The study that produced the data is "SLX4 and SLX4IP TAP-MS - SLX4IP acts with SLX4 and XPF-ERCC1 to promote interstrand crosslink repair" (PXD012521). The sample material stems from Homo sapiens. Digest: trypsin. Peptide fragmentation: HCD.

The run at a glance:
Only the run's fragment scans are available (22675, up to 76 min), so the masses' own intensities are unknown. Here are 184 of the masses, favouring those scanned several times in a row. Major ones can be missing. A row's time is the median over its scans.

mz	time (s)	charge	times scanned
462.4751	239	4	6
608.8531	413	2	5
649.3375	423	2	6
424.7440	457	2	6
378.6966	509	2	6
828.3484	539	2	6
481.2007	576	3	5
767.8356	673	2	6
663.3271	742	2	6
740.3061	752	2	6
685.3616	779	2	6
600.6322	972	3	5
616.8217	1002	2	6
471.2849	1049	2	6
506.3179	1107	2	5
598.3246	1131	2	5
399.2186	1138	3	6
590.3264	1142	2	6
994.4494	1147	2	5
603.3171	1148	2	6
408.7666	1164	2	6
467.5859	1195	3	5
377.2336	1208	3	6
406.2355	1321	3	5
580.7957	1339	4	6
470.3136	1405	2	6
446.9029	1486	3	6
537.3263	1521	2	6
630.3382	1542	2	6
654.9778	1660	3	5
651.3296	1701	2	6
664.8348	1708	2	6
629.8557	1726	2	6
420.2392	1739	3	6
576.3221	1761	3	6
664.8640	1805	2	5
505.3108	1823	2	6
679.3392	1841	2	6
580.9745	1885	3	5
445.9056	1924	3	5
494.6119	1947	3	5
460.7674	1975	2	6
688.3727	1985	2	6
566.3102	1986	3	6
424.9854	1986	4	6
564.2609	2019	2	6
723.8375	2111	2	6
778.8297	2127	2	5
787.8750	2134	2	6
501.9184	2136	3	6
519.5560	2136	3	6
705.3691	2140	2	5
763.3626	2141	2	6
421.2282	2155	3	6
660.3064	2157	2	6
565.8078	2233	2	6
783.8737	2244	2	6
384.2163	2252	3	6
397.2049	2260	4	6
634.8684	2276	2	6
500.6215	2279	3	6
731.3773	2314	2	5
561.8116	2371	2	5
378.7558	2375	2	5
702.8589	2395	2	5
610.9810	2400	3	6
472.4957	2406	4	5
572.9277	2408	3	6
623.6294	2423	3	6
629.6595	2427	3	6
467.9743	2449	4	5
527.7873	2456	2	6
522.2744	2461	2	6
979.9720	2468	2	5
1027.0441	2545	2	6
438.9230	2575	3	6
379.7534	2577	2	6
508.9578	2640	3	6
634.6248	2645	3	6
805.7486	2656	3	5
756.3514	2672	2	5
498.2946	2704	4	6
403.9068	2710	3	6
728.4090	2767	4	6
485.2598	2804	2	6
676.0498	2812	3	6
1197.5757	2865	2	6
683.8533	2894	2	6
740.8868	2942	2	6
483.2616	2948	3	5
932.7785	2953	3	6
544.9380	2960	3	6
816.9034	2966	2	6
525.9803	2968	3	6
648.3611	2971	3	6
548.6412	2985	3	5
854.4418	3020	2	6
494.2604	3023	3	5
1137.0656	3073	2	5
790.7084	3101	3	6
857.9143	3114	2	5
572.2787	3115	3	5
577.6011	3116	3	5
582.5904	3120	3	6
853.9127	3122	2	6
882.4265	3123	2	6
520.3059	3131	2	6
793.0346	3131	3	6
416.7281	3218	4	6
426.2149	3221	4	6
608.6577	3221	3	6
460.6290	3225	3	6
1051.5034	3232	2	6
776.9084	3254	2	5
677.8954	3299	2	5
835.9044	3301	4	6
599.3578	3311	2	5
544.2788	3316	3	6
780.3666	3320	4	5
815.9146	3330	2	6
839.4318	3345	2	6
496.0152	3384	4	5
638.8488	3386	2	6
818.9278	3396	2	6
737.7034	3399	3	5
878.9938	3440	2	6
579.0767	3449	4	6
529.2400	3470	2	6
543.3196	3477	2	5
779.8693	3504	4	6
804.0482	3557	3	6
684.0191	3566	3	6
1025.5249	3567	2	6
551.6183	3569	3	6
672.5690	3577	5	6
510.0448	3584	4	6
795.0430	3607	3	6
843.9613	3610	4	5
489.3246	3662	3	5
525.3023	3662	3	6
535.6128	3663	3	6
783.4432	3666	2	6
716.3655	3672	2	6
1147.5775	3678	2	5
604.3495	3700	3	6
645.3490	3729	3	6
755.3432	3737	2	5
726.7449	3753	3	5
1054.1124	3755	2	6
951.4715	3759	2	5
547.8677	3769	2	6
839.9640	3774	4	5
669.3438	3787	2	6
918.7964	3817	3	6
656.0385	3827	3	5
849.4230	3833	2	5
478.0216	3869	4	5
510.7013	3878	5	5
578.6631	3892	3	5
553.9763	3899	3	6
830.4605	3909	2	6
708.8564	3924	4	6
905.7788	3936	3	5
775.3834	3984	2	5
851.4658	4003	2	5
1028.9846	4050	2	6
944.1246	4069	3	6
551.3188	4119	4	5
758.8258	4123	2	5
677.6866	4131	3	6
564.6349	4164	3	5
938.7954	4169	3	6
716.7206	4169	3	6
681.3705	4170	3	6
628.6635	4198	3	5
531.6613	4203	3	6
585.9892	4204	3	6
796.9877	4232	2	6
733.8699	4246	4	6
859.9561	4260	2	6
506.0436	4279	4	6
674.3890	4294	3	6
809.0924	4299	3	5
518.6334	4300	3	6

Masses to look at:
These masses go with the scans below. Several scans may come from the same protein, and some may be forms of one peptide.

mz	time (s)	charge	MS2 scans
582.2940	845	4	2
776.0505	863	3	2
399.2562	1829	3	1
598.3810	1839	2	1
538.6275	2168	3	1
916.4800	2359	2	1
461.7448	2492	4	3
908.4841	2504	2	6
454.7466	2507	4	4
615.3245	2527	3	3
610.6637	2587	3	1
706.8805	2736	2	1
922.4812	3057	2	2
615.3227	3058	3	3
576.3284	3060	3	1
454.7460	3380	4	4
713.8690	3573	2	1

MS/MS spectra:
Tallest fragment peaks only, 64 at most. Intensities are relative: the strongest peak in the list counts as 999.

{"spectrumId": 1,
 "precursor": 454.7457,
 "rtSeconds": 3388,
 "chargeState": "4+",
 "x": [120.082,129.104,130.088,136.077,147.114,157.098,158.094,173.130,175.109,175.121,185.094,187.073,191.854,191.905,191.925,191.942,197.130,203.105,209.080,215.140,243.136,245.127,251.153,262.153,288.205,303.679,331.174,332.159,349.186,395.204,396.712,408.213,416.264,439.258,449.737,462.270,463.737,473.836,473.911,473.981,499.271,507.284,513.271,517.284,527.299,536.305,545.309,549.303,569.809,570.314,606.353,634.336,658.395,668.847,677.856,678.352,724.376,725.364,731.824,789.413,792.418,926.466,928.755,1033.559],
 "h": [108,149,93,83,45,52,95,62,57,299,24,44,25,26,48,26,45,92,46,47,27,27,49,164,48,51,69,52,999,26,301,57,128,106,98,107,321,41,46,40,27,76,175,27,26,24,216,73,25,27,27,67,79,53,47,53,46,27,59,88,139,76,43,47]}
Peak identities:
y1: 175.121
y2: 262.153
y3: 349.186
y4: 462.270
y5: 549.303
y6: 678.352
b2: 203.105
b7: 789.413
b7 2+: 395.204
b8: 926.466
b8 2+: 463.737
b9 2+: 513.271
b10 2+: 569.809
b11 2+: 634.336
b12 2+: 677.856
y1-NH3: 158.094
y2-NH3: 245.127
y3-H2O: 331.174
y3-NH3: 332.159
b2-H2O: 185.094
b12-H2O 2+: 668.847
a2: 175.109
internal-EL-CO: 215.140
internal-EL: 243.136
internal-LH: 251.153
b10 2+ isotope: 570.314
Proposed peptides: {"TTSKEELHVLESLSSR": "very strong, 99%"}
Source protein: Protein SLX4IP (SLX4IP, Q5VYV7)

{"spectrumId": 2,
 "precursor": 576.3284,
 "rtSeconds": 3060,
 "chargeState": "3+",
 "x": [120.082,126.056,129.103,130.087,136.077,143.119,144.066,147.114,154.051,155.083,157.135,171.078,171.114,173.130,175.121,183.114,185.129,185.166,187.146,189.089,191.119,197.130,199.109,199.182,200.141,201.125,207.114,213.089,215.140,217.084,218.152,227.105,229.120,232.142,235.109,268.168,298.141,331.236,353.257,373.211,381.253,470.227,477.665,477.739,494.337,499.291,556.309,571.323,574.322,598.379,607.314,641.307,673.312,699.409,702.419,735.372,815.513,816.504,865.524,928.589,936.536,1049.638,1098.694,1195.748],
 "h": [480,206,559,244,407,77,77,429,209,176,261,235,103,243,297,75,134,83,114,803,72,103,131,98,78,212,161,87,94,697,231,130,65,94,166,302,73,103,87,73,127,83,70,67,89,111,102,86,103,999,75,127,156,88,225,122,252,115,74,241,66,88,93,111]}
Peak identities:
y1: 147.114
y2: 218.152
y3: 331.236
y5: 574.322
y6: 702.419
y8: 928.589
y10: 1098.694
y11: 1195.748
y11 2+: 598.379
y13 2+: 699.409
b2: 217.084
y1-H2O: 129.103
y1-NH3: 130.087
y2-H2O: 200.141
y2-NH3: 201.125
y5-H2O: 556.309
a2: 189.089
internal-GL-CO: 143.119
internal-PG: 155.083
internal-LA-CO: 157.135
internal-GL: 171.114
internal-LA: 185.129
internal-DP: 213.089
internal-DL: 229.120
internal-PGL: 268.168
internal-PGLL: 381.253
internal-PGLLL: 494.337
Proposed peptides: {"SELSDPGLLLKQDLAK": "very strong, 99%"}
Source protein: Protein SLX4IP (SLX4IP, Q5VYV7)

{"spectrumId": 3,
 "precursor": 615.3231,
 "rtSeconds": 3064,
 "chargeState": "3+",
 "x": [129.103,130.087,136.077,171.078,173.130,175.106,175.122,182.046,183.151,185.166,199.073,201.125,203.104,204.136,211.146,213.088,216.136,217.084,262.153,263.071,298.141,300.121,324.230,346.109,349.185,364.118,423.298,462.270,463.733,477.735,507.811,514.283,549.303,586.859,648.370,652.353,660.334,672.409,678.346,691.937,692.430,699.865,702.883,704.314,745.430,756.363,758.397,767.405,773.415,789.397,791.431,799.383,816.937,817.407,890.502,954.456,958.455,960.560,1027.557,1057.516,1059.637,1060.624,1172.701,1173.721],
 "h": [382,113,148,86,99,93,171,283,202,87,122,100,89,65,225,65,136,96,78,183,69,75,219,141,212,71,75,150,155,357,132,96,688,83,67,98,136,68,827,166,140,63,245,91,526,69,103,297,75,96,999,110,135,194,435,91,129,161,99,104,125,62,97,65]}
Against scan 1, the neutral mass is about 27.99 Da heavier. Shared peaks include that scan's y1, y2, y3, y4, y5 and y6. Shifted by that mass, divided by the ion's charge: scan 1's b7 to 817.407, b8 to 954.456, b8 2+ to 477.735.
Peak identities:
y1: 175.122
y2: 262.153
y3: 349.185
y4: 462.270
y5: 549.303
y6: 678.346
y7: 791.431
y8: 890.502
y9: 1027.557
y9 2+: 514.283
y12 2+: 699.865
b6: 704.314
b7: 817.407
b8: 954.456
b8 2+: 477.735
y6-H2O: 660.334
y7-H2O: 773.415
b2-H2O: 213.088
b3-H2O: 300.121
b7-H2O: 799.383
a2: 203.104
internal-SL-CO: 173.130
internal-ES-H2O: 199.073
internal-SL: 201.125
internal-SK: 216.136
internal-ES: 217.084
Proposed peptides: {"[+27.9949]-TTSKEELHVLESLSSR": "moderate, 65%", "TTS[+27.9949]KEELHVLESLSSR": "very weak, 20%"}
Source protein: Protein SLX4IP (SLX4IP, Q5VYV7)

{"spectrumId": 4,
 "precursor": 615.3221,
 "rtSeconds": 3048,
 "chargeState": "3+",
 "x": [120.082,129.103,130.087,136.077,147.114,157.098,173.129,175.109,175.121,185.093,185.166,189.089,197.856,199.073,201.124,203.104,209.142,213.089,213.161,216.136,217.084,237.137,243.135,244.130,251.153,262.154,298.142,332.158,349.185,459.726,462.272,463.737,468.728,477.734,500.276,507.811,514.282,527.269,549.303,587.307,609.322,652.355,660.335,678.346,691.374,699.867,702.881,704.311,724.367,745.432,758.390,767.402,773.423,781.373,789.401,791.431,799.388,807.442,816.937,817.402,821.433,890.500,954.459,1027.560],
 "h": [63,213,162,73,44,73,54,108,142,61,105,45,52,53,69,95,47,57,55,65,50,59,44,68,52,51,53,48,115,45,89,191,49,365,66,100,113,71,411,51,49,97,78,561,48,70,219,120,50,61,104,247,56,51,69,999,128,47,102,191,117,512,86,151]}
Relative to scan 1, the neutral mass is about 27.99 Da heavier. The peaks in common include that scan's b2, y1, y2, y3, y4, y5 and y6. Moved by the same mass, divided by the ion's charge: scan 1's b7 to 817.402, b8 to 954.459, b8 2+ to 477.734, b9 2+ to 527.269.
Peak identities:
y1: 175.121
y2: 262.154
y3: 349.185
y4: 462.272
y5: 549.303
y6: 678.346
y7: 791.431
y8: 890.500
y9: 1027.560
y9 2+: 514.282
y12 2+: 699.867
y14 2+: 821.433
b2: 203.104
b6: 704.311
b7: 817.402
b8: 954.459
b8 2+: 477.734
b9 2+: 527.269
y3-NH3: 332.158
y6-H2O: 660.335
y7-H2O: 773.423
b2-H2O: 185.093
b7-H2O: 799.388
b8-H2O 2+: 468.728
a2: 175.109
a7: 789.401
p-H2O 3+: 609.322
internal-SL-CO: 173.129
internal-VL-CO: 185.166
internal-TS[+27.9949]-CO: 189.089
internal-TS[+27.9949]-H2O: 199.073
internal-SL: 201.124
internal-HV-CO: 209.142
internal-VL: 213.161
internal-S[+27.9949]K-CO: 216.136
internal-TS[+27.9949]: 217.084
internal-HV: 237.137
internal-EL: 243.135
internal-S[+27.9949]K: 244.130
internal-LH: 251.153
internal-KEEL: 500.276
Proposed peptides: {"TTS[+27.9949]KEELHVLESLSSR": "moderate, 70%", "[+27.9949]-TTSKEELHVLESLSSR": "very weak, 15%"}
Source protein: Protein SLX4IP (SLX4IP, Q5VYV7)

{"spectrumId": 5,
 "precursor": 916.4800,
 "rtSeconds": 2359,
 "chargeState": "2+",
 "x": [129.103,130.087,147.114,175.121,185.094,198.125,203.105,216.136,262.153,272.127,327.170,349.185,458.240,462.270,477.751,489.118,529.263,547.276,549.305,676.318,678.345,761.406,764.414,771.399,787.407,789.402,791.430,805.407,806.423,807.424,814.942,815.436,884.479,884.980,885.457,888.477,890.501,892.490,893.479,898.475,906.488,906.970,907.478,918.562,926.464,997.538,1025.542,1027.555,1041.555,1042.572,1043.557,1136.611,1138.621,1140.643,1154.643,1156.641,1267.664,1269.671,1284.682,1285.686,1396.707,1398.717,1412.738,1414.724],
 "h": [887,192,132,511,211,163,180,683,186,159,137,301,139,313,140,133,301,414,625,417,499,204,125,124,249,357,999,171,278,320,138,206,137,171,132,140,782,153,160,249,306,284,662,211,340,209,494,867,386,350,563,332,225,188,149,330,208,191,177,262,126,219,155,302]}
Against scan 1, the neutral mass is about 15.99 Da heavier. Shared peaks include that scan's b2, b7, y1, y2, y3, y4, y5 and y6.
Peak identities:
y1: 175.121
y2: 262.153
y3: 349.185
y4: 462.270
y5: 549.305
y6: 678.345
y7: 791.430
y8: 890.501
y9: 1043.557
y10: 1156.641
y11: 1285.686
y12: 1414.724
y14 2+: 815.436
b2: 203.105
b5: 547.276
b6: 676.318
b7: 789.402
y9-H2O: 1025.542
y10-H2O: 1138.621
y11-H2O: 1267.664
y12-H2O: 1396.707
y14-H2O 2+: 806.423
b2-H2O: 185.094
b3-H2O: 272.127
b5-H2O: 529.263
b7-H2O: 771.399
b10-H2O: 1136.611
a7: 761.406
p-H2O 2+: 907.478
internal-SK-H2O: 198.125
internal-SK: 216.136
Proposed peptides: {"TTSKEELH[+15.9949]VLESLSSR": "weak, 60%"}
Source protein: Protein SLX4IP (SLX4IP, Q5VYV7), if the peptide is right

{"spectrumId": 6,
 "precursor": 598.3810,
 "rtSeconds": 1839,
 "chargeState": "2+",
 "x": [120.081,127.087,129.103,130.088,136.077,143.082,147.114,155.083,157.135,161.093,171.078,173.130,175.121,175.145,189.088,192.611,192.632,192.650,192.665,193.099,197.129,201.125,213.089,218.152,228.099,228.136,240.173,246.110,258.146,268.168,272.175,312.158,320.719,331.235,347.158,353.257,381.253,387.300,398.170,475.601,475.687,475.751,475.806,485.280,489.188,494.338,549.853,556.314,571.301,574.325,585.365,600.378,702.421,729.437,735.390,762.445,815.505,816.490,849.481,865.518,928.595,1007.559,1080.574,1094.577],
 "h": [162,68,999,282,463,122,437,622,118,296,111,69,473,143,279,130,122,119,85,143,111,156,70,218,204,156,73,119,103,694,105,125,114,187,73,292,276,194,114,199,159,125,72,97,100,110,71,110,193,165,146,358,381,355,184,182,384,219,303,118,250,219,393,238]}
Against scan 2, this peptide measures about 531.22 Da lighter. Shared peaks include scan 2's y1, y2, y3, y5, y6 and y8.
Peak identities:
y1: 147.114
y2: 218.152
y3: 331.235
y5: 574.325
y6: 702.421
y7: 815.505
y8: 928.595
y10 2+: 549.853
b2: 155.083
b3: 268.168
b4: 381.253
b5: 494.338
b8: 865.518
y1-H2O: 129.103
y1-NH3: 130.088
y2-NH3: 201.125
y5-H2O: 556.314
a2: 127.087
a3: 240.173
a4: 353.257
internal-LKQD: 485.280
Proposed peptides: {"PGLLLKQDLAK": "very strong, 99%"}
Source protein: Protein SLX4IP (SLX4IP, Q5VYV7)

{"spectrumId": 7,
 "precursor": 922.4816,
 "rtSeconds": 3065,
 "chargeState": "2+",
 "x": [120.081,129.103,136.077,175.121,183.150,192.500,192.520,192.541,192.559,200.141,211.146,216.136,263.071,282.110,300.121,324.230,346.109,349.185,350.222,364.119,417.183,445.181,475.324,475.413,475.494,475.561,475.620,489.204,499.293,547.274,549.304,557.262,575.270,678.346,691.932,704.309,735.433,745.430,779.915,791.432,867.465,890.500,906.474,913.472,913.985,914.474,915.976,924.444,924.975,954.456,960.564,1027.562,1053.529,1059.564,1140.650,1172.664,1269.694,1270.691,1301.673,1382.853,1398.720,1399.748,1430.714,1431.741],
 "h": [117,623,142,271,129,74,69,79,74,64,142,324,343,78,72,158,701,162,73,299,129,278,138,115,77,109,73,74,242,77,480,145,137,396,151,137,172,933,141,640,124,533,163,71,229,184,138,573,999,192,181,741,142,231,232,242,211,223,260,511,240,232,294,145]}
Peak identities:
y1: 175.121
y3: 349.185
y5: 549.304
y6: 678.346
y7: 791.432
y8: 890.500
y9: 1027.562
y10: 1140.650
y11: 1269.694
y12: 1398.720
b5: 575.270
b6: 704.309
b8: 954.456
b9: 1053.529
b3-H2O: 300.121
b5-H2O: 557.262
a5: 547.274
p-H2O 2+: 913.472
internal-LHV: 350.222
y11 isotope: 1270.691
Proposed peptides: {"[+27.9949]-TTSKEELHVLESLSSR": "weak, 45%", "TTS[+27.9949]KEELHVLESLSSR": "very weak, 30%", "T[+27.9949]TSKEELHVLESLSSR": "very weak, 5%", "TT[+27.9949]SKEELHVLESLSSR": "very weak, 5%"}
Source protein: Protein SLX4IP (SLX4IP, Q5VYV7)

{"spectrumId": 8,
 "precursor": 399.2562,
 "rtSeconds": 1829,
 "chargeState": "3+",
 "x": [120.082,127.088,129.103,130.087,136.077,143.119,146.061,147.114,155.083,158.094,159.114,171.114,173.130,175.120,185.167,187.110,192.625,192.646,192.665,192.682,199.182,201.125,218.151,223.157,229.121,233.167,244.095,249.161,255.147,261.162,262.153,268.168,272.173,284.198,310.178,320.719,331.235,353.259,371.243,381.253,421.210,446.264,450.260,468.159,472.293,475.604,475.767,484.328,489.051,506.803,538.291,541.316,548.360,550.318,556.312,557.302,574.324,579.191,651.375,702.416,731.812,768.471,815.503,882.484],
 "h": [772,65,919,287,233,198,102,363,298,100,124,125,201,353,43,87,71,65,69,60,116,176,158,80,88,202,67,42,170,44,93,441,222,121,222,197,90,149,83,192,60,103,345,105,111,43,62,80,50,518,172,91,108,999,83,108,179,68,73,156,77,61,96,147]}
Same neutral mass as scan 6, in a different charge state and at about the same time. The peaks in common include scan 6's b3, b4, y1, y2, y3, y5, y6 and y7.
Peak identities:
y1: 147.114
y2: 218.151
y3: 331.235
y4: 446.264
y5: 574.324
y6: 702.416
y7: 815.503
b2: 155.083
b3: 268.168
b4: 381.253
y1-H2O: 129.103
y1-NH3: 130.087
y2-NH3: 201.125
y5-H2O: 556.312
y5-NH3: 557.302
a2: 127.088
a4: 353.259
internal-GLL: 284.198
Proposed peptides: {"PGLLLKQDLAK": "very strong, 99%"}
Source protein: Protein SLX4IP (SLX4IP, Q5VYV7)

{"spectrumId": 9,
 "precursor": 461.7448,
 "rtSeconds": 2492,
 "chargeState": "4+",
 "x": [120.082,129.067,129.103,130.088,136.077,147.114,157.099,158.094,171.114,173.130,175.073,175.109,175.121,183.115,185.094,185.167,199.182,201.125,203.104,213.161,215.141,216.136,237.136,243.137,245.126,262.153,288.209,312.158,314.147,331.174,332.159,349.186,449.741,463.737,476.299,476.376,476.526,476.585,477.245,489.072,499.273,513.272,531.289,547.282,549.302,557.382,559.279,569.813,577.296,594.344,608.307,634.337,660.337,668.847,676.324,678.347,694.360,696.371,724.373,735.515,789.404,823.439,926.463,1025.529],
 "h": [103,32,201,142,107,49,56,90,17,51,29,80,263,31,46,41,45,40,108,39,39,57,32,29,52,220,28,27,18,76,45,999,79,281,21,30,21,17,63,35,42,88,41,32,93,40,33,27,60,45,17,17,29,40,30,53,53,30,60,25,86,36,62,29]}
Relative to scan 1, this peptide measures about 28.00 Da heavier. Shared peaks include scan 1's b8, b8 2+, b9 2+, b10 2+, b11 2+, y1, y2 and y3. Moved by the same mass: scan 1's y5 to 577.296.
Peak identities:
y1: 175.121
y2: 262.153
y3: 349.186
y5: 577.296
b2: 203.104
b5: 547.282
b6: 676.324
b7: 789.404
b8: 926.463
b8 2+: 463.737
b9: 1025.529
b9 2+: 513.272
b10 2+: 569.813
b11 2+: 634.337
y1-NH3: 158.094
y2-NH3: 245.126
y3-H2O: 331.174
y3-NH3: 332.159
y5-H2O: 559.279
b2-H2O: 185.094
a2: 175.109
internal-LS-CO: 173.130
internal-SS: 175.073
internal-LS-H2O: 183.115
internal-VL-CO: 185.167
internal-LS: 201.125
internal-VL: 213.161
internal-EL-CO: 215.141
internal-SK: 216.136
internal-HV: 237.136
internal-EL: 243.137
Proposed peptides: {"TTSKEELHVLES[+27.9949]LSSR": "weak, 60%"}
Source protein: Protein SLX4IP (SLX4IP, Q5VYV7), if the peptide is right

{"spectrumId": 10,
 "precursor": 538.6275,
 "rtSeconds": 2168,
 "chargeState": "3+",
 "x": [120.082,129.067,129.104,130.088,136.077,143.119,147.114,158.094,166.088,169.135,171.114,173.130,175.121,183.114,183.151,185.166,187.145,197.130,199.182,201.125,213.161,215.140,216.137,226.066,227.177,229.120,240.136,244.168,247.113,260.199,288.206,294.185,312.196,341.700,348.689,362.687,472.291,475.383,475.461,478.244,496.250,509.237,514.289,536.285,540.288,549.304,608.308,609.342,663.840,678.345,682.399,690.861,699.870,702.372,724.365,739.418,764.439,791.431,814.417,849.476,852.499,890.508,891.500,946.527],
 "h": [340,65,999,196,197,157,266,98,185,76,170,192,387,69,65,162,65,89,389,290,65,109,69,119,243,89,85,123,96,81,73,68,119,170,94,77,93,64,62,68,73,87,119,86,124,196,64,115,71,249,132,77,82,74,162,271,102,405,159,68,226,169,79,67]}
Relative to scan 1, the neutral mass is about 202.09 Da lighter. Recurring here: that scan's y1, y5 and y6. Moved by the same mass, divided by the ion's charge: that scan's b8 to 724.365 (b6 here), b8 2+ to 362.687 (b6 2+ here).
Peak identities:
y1: 175.121
y5: 549.304
y6: 678.345
y7: 791.431
y8: 890.508
y9 2+: 514.289
y12 2+: 699.870
b2: 216.137
b6: 724.365
b6 2+: 362.687
y1-NH3: 158.094
y3-H2O 2+: 166.088
y12-H2O 2+: 690.861
internal-EELH: 509.237
Proposed peptides: {"SKEELHVLESLSSR": "very strong, 99%"}
Source protein: Protein SLX4IP (SLX4IP, Q5VYV7)

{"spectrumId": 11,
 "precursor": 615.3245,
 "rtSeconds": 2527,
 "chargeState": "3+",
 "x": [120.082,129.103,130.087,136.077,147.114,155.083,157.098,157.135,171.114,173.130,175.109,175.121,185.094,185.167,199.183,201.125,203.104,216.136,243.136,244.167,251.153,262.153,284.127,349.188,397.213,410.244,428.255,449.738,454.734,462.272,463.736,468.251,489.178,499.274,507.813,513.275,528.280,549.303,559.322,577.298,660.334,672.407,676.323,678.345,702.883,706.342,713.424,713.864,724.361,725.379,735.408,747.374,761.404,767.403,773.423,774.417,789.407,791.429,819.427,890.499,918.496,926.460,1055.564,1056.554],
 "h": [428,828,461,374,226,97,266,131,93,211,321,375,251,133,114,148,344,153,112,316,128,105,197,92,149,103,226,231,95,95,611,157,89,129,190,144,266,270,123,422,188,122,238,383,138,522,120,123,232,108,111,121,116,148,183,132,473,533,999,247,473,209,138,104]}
Compared with scan 1, this peptide measures about 28.00 Da heavier. Shared peaks include scan 1's b7, b8, b8 2+, b9 2+, y1, y2, y3 and y4. Moved by the same mass: that scan's y5 to 577.298, y6 to 706.342.
Peak identities:
y1: 175.121
y2: 262.153
y3: 349.188
y4: 462.272
y5: 577.298
y6: 706.342
y7: 819.427
y8: 918.496
y9: 1055.564
y9 2+: 528.280
y12 2+: 713.864
b2: 203.104
b6: 676.323
b7: 789.407
b8: 926.460
b8 2+: 463.736
b9 2+: 513.275
b2-H2O: 185.094
b8-H2O 2+: 454.734
a2: 175.109
internal-LS-CO: 173.130
internal-LS: 201.125
internal-SK: 216.136
internal-EL: 243.136
internal-LH: 251.153
Proposed peptides: {"TTSKEELHVLES[+27.9949]LSSR": "strong, 85%"}
Source protein: Protein SLX4IP (SLX4IP, Q5VYV7)

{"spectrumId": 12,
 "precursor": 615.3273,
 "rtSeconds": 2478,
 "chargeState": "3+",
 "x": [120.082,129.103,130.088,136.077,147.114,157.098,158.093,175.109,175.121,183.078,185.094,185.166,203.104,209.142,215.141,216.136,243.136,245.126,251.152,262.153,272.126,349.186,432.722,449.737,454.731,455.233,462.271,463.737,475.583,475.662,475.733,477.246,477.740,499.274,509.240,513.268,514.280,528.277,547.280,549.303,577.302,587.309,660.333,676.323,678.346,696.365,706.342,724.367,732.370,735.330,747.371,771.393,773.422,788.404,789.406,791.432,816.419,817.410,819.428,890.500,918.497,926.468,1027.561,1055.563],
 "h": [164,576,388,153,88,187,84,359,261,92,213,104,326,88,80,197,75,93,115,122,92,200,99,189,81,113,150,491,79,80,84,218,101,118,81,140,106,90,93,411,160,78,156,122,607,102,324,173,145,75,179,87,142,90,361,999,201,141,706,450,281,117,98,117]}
Peak identities:
y1: 175.121
y2: 262.153
y3: 349.186
y4: 462.271
y5: 577.302
y6: 706.342
y7: 819.428
y8: 918.497
y9: 1055.563
y9 2+: 528.277
b2: 203.104
b5: 547.280
b6: 676.323
b7: 789.406
b8: 926.468
b8 2+: 463.737
b9 2+: 513.268
y1-NH3: 158.093
y2-NH3: 245.126
b2-H2O: 185.094
b3-H2O: 272.126
b7-H2O: 771.393
b8-H2O 2+: 454.731
a2: 175.109
internal-EELH: 509.240
Proposed peptides: {"TTSKEELHVLES[+27.9949]LSSR": "weak, 45%"}
Source protein: Protein SLX4IP (SLX4IP, Q5VYV7), if the peptide is right

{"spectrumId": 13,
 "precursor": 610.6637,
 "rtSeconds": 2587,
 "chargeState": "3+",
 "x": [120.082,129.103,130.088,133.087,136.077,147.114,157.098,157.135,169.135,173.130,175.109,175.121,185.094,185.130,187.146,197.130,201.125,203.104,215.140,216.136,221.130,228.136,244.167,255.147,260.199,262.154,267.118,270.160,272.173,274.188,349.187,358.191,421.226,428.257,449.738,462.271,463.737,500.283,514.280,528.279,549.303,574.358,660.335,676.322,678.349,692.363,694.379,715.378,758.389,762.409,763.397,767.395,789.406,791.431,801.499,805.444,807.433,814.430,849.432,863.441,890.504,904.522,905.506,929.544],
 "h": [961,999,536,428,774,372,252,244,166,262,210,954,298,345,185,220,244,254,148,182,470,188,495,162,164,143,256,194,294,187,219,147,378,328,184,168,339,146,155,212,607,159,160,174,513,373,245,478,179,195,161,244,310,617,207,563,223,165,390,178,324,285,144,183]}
Relative to scan 1, this peptide measures about 14.02 Da heavier. The peaks in common include that scan's b2, b7, b8 2+, y1, y2, y3, y4 and y5. Shifted by that mass: scan 1's y6 to 692.363.
Peak identities:
y1: 175.121
y2: 262.154
y3: 349.187
y4: 462.271
y5: 549.303
y6: 692.363
y7: 805.444
y8: 904.522
b2: 203.104
b6: 676.322
b7: 789.406
b8 2+: 463.737
y13-NH3 2+: 762.409
b2-H2O: 185.094
a2: 175.109
Proposed peptides: {"TTSKEELHVLE[+14.0157]SLSSR": "moderate, 65%"}
Source protein: Protein SLX4IP (SLX4IP, Q5VYV7), if the peptide is right

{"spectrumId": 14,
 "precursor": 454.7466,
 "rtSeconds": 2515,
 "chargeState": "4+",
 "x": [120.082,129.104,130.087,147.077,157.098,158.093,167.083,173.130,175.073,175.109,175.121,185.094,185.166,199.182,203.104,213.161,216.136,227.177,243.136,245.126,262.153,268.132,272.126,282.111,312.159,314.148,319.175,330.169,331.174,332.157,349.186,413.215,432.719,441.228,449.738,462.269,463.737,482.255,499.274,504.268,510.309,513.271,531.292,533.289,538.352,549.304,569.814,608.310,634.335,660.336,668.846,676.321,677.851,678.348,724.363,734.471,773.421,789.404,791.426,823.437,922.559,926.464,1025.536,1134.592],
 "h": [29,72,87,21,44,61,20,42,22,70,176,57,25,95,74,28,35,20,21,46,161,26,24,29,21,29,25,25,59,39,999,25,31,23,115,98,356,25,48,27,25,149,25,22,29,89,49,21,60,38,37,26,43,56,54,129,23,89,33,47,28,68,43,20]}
Same precursor as scan 1, but 15 min earlier. The peaks in common include that scan's b11 2+, b12 2+, y1, y2, y3, y4, y5 and y6.
Peak identities:
y1: 175.121
y2: 262.153
y3: 349.186
y4: 462.269
y5: 549.304
y6: 678.348
y7: 791.426
b2: 203.104
b6: 676.321
b7: 789.404
b8: 926.464
b8 2+: 463.737
b9: 1025.536
b9 2+: 513.271
b10 2+: 569.814
b11 2+: 634.335
b12 2+: 677.851
y1-NH3: 158.093
y2-NH3: 245.126
y3-H2O: 331.174
y3-NH3: 332.157
y5-H2O: 531.292
y6-H2O: 660.336
y7-H2O: 773.421
b2-H2O: 185.094
b3-H2O: 272.126
b9-H2O 2+: 504.268
b12-H2O 2+: 668.846
a2: 175.109
internal-SS-CO: 147.077
internal-SS: 175.073
internal-VL-CO: 185.166
internal-VL: 213.161
internal-SK: 216.136
internal-EL: 243.136
internal-LES-H2O: 312.159
internal-LES: 330.169
Proposed peptides: {"TTSKEELHVLESLSSR": "very strong, 99%"}
Source protein: Protein SLX4IP (SLX4IP, Q5VYV7)

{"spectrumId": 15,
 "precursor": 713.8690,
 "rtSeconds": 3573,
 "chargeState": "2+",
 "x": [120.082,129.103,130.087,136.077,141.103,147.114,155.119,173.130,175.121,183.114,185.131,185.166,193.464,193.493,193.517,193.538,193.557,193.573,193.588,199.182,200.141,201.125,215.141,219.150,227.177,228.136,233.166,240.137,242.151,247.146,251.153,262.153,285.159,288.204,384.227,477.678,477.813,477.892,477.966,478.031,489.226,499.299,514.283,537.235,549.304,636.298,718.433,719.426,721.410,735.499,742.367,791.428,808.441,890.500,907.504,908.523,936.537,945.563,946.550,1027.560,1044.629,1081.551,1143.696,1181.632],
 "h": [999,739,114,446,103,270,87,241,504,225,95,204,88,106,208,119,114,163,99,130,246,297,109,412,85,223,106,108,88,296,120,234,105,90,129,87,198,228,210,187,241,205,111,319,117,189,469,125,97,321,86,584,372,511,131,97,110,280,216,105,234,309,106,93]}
Compared with scan 10, the neutral mass is about 187.14 Da lighter. Shared peaks include that scan's y1, y5, y7, y8 and y9 2+. Moved by the same mass: that scan's b6 to 537.235 (b4 here).
Peak identities:
y1: 175.121
y2: 262.153
y5: 549.304
y7: 791.428
y8: 890.500
y9: 1027.560
y9 2+: 514.283
b4: 537.235
b5: 636.298
Proposed peptides: {"[+27.9949]-EELHVLESLSSR": "moderate, 75%"}
Source protein: Protein SLX4IP (SLX4IP, Q5VYV7), if the peptide is right

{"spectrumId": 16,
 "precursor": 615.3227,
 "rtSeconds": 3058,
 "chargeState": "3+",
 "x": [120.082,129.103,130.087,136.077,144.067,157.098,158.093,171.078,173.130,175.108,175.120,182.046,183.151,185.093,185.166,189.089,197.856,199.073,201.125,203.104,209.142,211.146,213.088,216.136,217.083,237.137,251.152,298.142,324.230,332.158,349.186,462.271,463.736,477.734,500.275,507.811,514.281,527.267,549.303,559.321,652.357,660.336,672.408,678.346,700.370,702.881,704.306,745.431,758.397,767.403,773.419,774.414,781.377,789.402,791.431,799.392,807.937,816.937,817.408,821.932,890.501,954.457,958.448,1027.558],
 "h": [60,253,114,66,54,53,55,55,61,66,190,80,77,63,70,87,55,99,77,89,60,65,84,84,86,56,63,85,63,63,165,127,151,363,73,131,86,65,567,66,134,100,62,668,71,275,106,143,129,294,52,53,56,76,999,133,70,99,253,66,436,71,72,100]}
Peak identities:
y1: 175.120
y3: 349.186
y4: 462.271
y5: 549.303
y6: 678.346
y7: 791.431
y8: 890.501
y9: 1027.558
y9 2+: 514.281
b2: 203.104
b8: 954.457
b8 2+: 477.734
b9 2+: 527.267
y1-NH3: 158.093
y3-NH3: 332.158
y6-H2O: 660.336
y7-H2O: 773.419
b2-H2O: 185.093
b7-H2O: 799.392
a2: 175.108
internal-SL-CO: 173.130
internal-TS[+27.9949]-CO: 189.089
internal-TS[+27.9949]-H2O: 199.073
internal-SL: 201.125
internal-HV-CO: 209.142
internal-TS[+27.9949]: 217.083
internal-HV: 237.137
internal-LH: 251.152
internal-KEEL: 500.275
Proposed peptides: {"TTS[+27.9949]KEELHVLESLSSR": "weak, 40%", "[+27.9949]-TTSKEELHVLESLSSR": "very weak, 35%"}
Source protein: Protein SLX4IP (SLX4IP, Q5VYV7), if the peptide is right

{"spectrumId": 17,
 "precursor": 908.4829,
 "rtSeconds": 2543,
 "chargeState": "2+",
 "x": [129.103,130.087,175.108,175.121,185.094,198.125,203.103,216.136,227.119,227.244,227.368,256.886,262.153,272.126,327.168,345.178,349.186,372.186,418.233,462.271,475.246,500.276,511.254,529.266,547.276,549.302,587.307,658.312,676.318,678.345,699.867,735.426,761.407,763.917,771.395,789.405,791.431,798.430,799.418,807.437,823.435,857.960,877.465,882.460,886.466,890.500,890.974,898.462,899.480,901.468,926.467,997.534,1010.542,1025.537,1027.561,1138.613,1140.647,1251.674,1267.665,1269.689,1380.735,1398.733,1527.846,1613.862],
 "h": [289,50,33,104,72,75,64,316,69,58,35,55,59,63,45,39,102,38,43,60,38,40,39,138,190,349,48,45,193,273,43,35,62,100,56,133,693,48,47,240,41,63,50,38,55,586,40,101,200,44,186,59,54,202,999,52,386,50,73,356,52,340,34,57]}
The same neutral mass as scan 1, at another charge, but 14 min earlier. Recurring here: scan 1's b7, b8, y1, y2, y3, y4, y5 and y6.
Peak identities:
y1: 175.121
y2: 262.153
y3: 349.186
y4: 462.271
y5: 549.302
y6: 678.345
y7: 791.431
y8: 890.500
y9: 1027.561
y10: 1140.647
y11: 1269.689
y12: 1398.733
y12 2+: 699.867
y13 2+: 763.917
y14: 1613.862
y14 2+: 807.437
y15 2+: 857.960
b2: 203.103
b4: 418.233
b5: 547.276
b6: 676.318
b7: 789.405
b8: 926.467
b9: 1025.537
b10: 1138.613
b11: 1267.665
y9-NH3: 1010.542
y11-H2O: 1251.674
y14-H2O 2+: 798.430
b2-H2O: 185.094
b3-H2O: 272.126
b5-H2O: 529.266
b6-H2O: 658.312
b7-H2O: 771.395
a2: 175.108
a7: 761.407
a9: 997.534
p-H2O 2+: 899.480
internal-SK-H2O: 198.125
internal-SK: 216.136
internal-SKE-H2O: 327.168
internal-SKE: 345.178
internal-KEEL: 500.276
Proposed peptides: {"TTSKEELHVLESLSSR": "very strong, 99%"}
Source protein: Protein SLX4IP (SLX4IP, Q5VYV7)

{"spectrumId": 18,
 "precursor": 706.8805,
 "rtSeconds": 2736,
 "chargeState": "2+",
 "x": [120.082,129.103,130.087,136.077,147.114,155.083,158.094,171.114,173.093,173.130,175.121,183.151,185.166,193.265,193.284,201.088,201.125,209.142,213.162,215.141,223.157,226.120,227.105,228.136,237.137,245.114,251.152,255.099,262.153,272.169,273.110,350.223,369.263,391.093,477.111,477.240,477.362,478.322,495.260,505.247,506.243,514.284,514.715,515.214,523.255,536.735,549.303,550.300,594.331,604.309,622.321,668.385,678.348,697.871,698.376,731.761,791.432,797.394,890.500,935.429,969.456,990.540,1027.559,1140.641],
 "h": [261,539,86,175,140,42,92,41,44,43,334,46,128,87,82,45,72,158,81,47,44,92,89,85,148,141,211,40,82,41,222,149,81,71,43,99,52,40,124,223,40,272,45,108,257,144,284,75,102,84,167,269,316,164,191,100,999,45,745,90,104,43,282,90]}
Peak identities:
y1: 175.121
y2: 262.153
y5: 549.303
y6: 678.348
y7: 791.432
y8: 890.500
y9: 1027.559
y9 2+: 514.284
y10: 1140.641
b2: 273.110
b4: 523.255
b5: 622.321
y1-NH3: 158.094
b2-H2O: 255.099
b4-H2O: 505.247
b5-H2O: 604.309
a2: 245.114
a4: 495.260
a5: 594.331
p-H2O 2+: 697.871
internal-SL-CO: 173.130
internal-VL-CO: 185.166
internal-SL: 201.125
internal-HV-CO: 209.142
internal-VL: 213.162
internal-LH-CO: 223.157
internal-HV: 237.137
internal-LH: 251.152
internal-LHV: 350.223
p-H2O 2+ isotope: 698.376
Proposed peptides: {"E[+14.0157]ELHVLESLSSR": "weak, 45%", "EE[+14.0157]LHVLESLSSR": "weak, 45%"}
Source protein: Protein SLX4IP (SLX4IP, Q5VYV7)

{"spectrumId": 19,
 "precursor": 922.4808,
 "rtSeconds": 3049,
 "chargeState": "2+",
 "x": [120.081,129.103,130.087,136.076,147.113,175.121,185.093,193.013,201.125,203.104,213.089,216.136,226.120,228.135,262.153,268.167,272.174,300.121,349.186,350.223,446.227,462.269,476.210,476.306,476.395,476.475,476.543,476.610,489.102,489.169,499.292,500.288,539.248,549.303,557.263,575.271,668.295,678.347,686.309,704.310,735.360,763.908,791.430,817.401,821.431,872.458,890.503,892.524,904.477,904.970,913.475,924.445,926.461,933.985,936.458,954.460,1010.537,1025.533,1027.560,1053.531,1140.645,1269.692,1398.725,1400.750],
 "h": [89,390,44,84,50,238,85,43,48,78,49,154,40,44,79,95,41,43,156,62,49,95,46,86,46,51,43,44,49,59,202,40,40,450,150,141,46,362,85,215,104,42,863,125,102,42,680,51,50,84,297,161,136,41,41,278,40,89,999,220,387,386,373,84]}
Same neutral mass as scan 11, at another charge, but 9 min later. A modification may sit on another residue here, which would move the fragments between the two sites. Recurring here: scan 11's b2, y1, y2, y3 and y4.
Peak identities:
y1: 175.121
y2: 262.153
y3: 349.186
y4: 462.269
y5: 549.303
y6: 678.347
y7: 791.430
y8: 890.503
y9: 1027.560
y10: 1140.645
y11: 1269.692
y12: 1398.725
y14 2+: 821.431
b2: 203.104
b4: 446.227
b5: 575.271
b6: 704.310
b7: 817.401
b8: 954.460
b9: 1053.531
y9-NH3: 1010.537
b2-H2O: 185.093
b3-H2O: 300.121
b5-H2O: 557.263
b6-H2O: 686.309
b8-H2O: 936.458
a8: 926.461
a9: 1025.533
p-H2O 2+: 913.475
internal-SL: 201.125
internal-LHV: 350.223
Proposed peptides: {"TTS[+27.9949]KEELHVLESLSSR": "moderate, 75%", "[+27.9949]-TTSKEELHVLESLSSR": "very weak, 10%"}
Source protein: Protein SLX4IP (SLX4IP, Q5VYV7)

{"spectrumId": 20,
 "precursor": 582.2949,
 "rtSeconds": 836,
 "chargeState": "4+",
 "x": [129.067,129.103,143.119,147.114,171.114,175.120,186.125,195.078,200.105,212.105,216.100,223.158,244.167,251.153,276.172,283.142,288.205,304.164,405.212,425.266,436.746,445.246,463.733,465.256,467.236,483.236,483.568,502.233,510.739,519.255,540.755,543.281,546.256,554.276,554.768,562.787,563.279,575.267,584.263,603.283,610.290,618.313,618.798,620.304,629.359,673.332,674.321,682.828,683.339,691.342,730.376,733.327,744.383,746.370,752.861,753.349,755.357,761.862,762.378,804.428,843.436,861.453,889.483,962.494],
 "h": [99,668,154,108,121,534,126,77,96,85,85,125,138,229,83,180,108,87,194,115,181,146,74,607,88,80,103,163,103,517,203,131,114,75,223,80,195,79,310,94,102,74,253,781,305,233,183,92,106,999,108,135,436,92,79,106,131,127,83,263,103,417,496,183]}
Peak identities:
y1: 175.120
y2: 304.164
y3: 405.212
y4: 519.255
y5: 620.304
y6: 691.342
y7: 804.428
y8: 861.453
y9: 962.494
b2: 251.153
b6: 755.357
b10 2+: 554.768
b11 2+: 618.798
b12 2+: 682.828
b14 2+: 761.862
y4-NH3: 502.233
y5-NH3: 603.283
y6-H2O: 673.332
y6-NH3: 674.321
y8-H2O: 843.436
b9-NH3 2+: 510.739
b10-NH3 2+: 546.256
b11-NH3 2+: 610.290
b14-H2O 2+: 752.861
b14-NH3 2+: 753.349
a2: 223.158
internal-GL-CO: 143.119
internal-GL: 171.114
internal-QA: 200.105
internal-TN: 216.100
internal-PGQ: 283.142
Proposed peptides: {"HLM[+15.9949]KNN[+0.9840]PGQAQQTGLATNTER": "weak, 50%", "HLM[+15.9949]KN[+0.9840]NPGQAQQTGLATNTER": "weak, 45%", "HLMKN[+0.9840]NP[+15.9949]GQAQQTGLATNTER": "very weak, 5%"}
Source protein: Protein SLX4IP (SLX4IP, Q5VYV7)

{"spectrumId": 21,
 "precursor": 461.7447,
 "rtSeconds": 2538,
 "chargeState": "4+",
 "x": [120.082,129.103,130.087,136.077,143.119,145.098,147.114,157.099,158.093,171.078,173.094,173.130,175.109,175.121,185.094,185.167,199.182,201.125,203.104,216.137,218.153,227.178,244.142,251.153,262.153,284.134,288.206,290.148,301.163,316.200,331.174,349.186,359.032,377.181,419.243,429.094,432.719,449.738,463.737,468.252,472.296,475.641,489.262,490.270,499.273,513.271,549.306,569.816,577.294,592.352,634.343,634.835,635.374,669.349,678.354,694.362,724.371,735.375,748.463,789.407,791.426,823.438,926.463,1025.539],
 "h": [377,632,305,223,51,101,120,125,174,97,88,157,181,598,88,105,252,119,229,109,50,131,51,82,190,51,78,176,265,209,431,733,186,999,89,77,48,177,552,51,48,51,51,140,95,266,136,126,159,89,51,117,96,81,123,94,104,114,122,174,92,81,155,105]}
Peak identities:
y1: 175.121
y2: 262.153
y3: 377.181
y4: 490.270
y5: 577.294
b2: 203.104
b7: 789.407
b8: 926.463
b8 2+: 463.737
b9: 1025.539
b9 2+: 513.271
b10 2+: 569.816
b11 2+: 634.343
y1-NH3: 158.093
y2-H2O: 244.142
b2-H2O: 185.094
b12-NH3 2+: 669.349
a2: 175.109
Proposed peptides: {"TTSKEELHVLESLS[+27.9949]SR": "weak, 50%", "TTSKEELHVLESLSS[+27.9949]R": "very weak, 30%", "TTSKEELHVLES[+27.9949]LSSR": "very weak, 10%"}
Source protein: Protein SLX4IP (SLX4IP, Q5VYV7)

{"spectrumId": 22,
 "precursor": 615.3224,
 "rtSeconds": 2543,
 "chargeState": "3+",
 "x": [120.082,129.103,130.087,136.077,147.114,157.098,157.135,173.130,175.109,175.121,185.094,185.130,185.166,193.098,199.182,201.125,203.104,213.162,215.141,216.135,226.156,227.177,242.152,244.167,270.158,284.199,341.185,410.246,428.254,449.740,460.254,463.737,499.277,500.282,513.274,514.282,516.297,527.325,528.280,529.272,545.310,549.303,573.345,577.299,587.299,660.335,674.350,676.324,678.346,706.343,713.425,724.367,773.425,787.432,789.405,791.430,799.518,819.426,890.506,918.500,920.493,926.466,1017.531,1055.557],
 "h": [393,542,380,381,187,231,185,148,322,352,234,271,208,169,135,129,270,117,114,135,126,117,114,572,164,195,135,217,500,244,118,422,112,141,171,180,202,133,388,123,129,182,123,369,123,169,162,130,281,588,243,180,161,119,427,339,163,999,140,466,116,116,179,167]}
Peak identities:
y1: 175.121
y5: 577.299
y6: 706.343
y7: 819.426
y8: 918.500
y9: 1055.557
y9 2+: 528.280
b2: 203.104
b6: 676.324
b7: 789.405
b8: 926.466
b8 2+: 463.737
b9 2+: 513.274
b2-H2O: 185.094
a2: 175.109
Proposed peptides: {"TTSKEELHVLES[+27.9949]LSSR": "very weak, 30%", "TTSKEELHVLESLS[+27.9949]SR": "very weak, 30%", "TTSKEELHVLESLSS[+27.9949]R": "very weak, 30%"}
Source protein: Protein SLX4IP (SLX4IP, Q5VYV7)

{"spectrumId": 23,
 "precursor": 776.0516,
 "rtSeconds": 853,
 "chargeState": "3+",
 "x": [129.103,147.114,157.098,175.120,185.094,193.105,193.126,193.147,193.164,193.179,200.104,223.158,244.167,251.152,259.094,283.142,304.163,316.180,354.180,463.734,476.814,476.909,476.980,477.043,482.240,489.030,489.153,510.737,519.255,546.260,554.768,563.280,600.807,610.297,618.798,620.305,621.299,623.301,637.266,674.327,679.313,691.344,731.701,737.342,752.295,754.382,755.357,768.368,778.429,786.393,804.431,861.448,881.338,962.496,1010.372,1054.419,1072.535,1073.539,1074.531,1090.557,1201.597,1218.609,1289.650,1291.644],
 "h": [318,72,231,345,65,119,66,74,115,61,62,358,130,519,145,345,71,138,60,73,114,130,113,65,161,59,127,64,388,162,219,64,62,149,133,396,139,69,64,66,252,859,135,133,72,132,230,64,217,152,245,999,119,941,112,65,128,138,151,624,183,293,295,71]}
Peak identities:
y1: 175.120
y2: 304.163
y4: 519.255
y5: 620.305
y6: 691.344
y7: 804.431
y8: 861.448
y9: 962.496
y10: 1090.557
y11: 1218.609
y12: 1289.650
y15 2+: 786.393
b2: 251.152
b6: 755.357
b10 2+: 554.768
b11 2+: 618.798
y10-NH3: 1073.539
y11-NH3: 1201.597
y11-H2O 2+: 600.807
b5-H2O: 623.301
b6-H2O: 737.342
b9-NH3 2+: 510.737
b10-NH3 2+: 546.260
a2: 223.158
internal-QA: 200.104
internal-PGQ: 283.142
internal-PGQA: 354.180
internal-PGQAQ: 482.240
internal-PGQAQQ: 610.297
Proposed peptides: {"HLM[+15.9949]KN[+0.9840]NPGQAQQTGLATNTER": "weak, 60%", "HLM[+15.9949]KNN[+0.9840]PGQAQQTGLATNTER": "very weak, 30%"}
Source protein: Protein SLX4IP (SLX4IP, Q5VYV7)

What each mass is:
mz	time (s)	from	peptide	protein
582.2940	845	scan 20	HLM[+15.9949]KNN[+0.9840]PGQAQQTGLATNTER (site uncertain)	SLX4IP
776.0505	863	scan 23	HLM[+15.9949]KN[+0.9840]NPGQAQQTGLATNTER (site uncertain)	SLX4IP
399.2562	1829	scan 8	PGLLLKQDLAK	SLX4IP
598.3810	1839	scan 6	PGLLLKQDLAK	SLX4IP
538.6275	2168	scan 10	SKEELHVLESLSSR	SLX4IP
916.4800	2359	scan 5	TTSKEELH[+15.9949]VLESLSSR (uncertain)	SLX4IP, if the peptide is right
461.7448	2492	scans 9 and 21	TTSKEELHVLES[+27.9949]LSSR (uncertain)	SLX4IP, if the peptide is right
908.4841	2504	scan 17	TTSKEELHVLESLSSR	SLX4IP
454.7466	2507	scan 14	TTSKEELHVLESLSSR	SLX4IP
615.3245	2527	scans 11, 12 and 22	TTSKEELHVLES[+27.9949]LSSR	SLX4IP
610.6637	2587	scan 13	TTSKEELHVLE[+14.0157]SLSSR (uncertain)	SLX4IP, if the peptide is right
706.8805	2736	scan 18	E[+14.0157]ELHVLESLSSR (site uncertain)	SLX4IP
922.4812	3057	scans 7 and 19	TTS[+27.9949]KEELHVLESLSSR (site uncertain)	SLX4IP
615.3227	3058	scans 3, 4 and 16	TTS[+27.9949]KEELHVLESLSSR (site uncertain)	SLX4IP
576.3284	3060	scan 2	SELSDPGLLLKQDLAK	SLX4IP
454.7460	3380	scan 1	TTSKEELHVLESLSSR	SLX4IP
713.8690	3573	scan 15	[+27.9949]-EELHVLESLSSR (uncertain)	SLX4IP, if the peptide is right

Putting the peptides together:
- Scans 1, 2, 3, 4, 6, 7, 8, 10, 11, 14, 17, 18, 19, 20, 21, 22 and 23: 6 peptides of Protein SLX4IP (SLX4IP, Q5VYV7). These scans cover residues 337-389 of its 408 residues. Scans 5, 9, 12, 13, 15 and 16 may belong here too.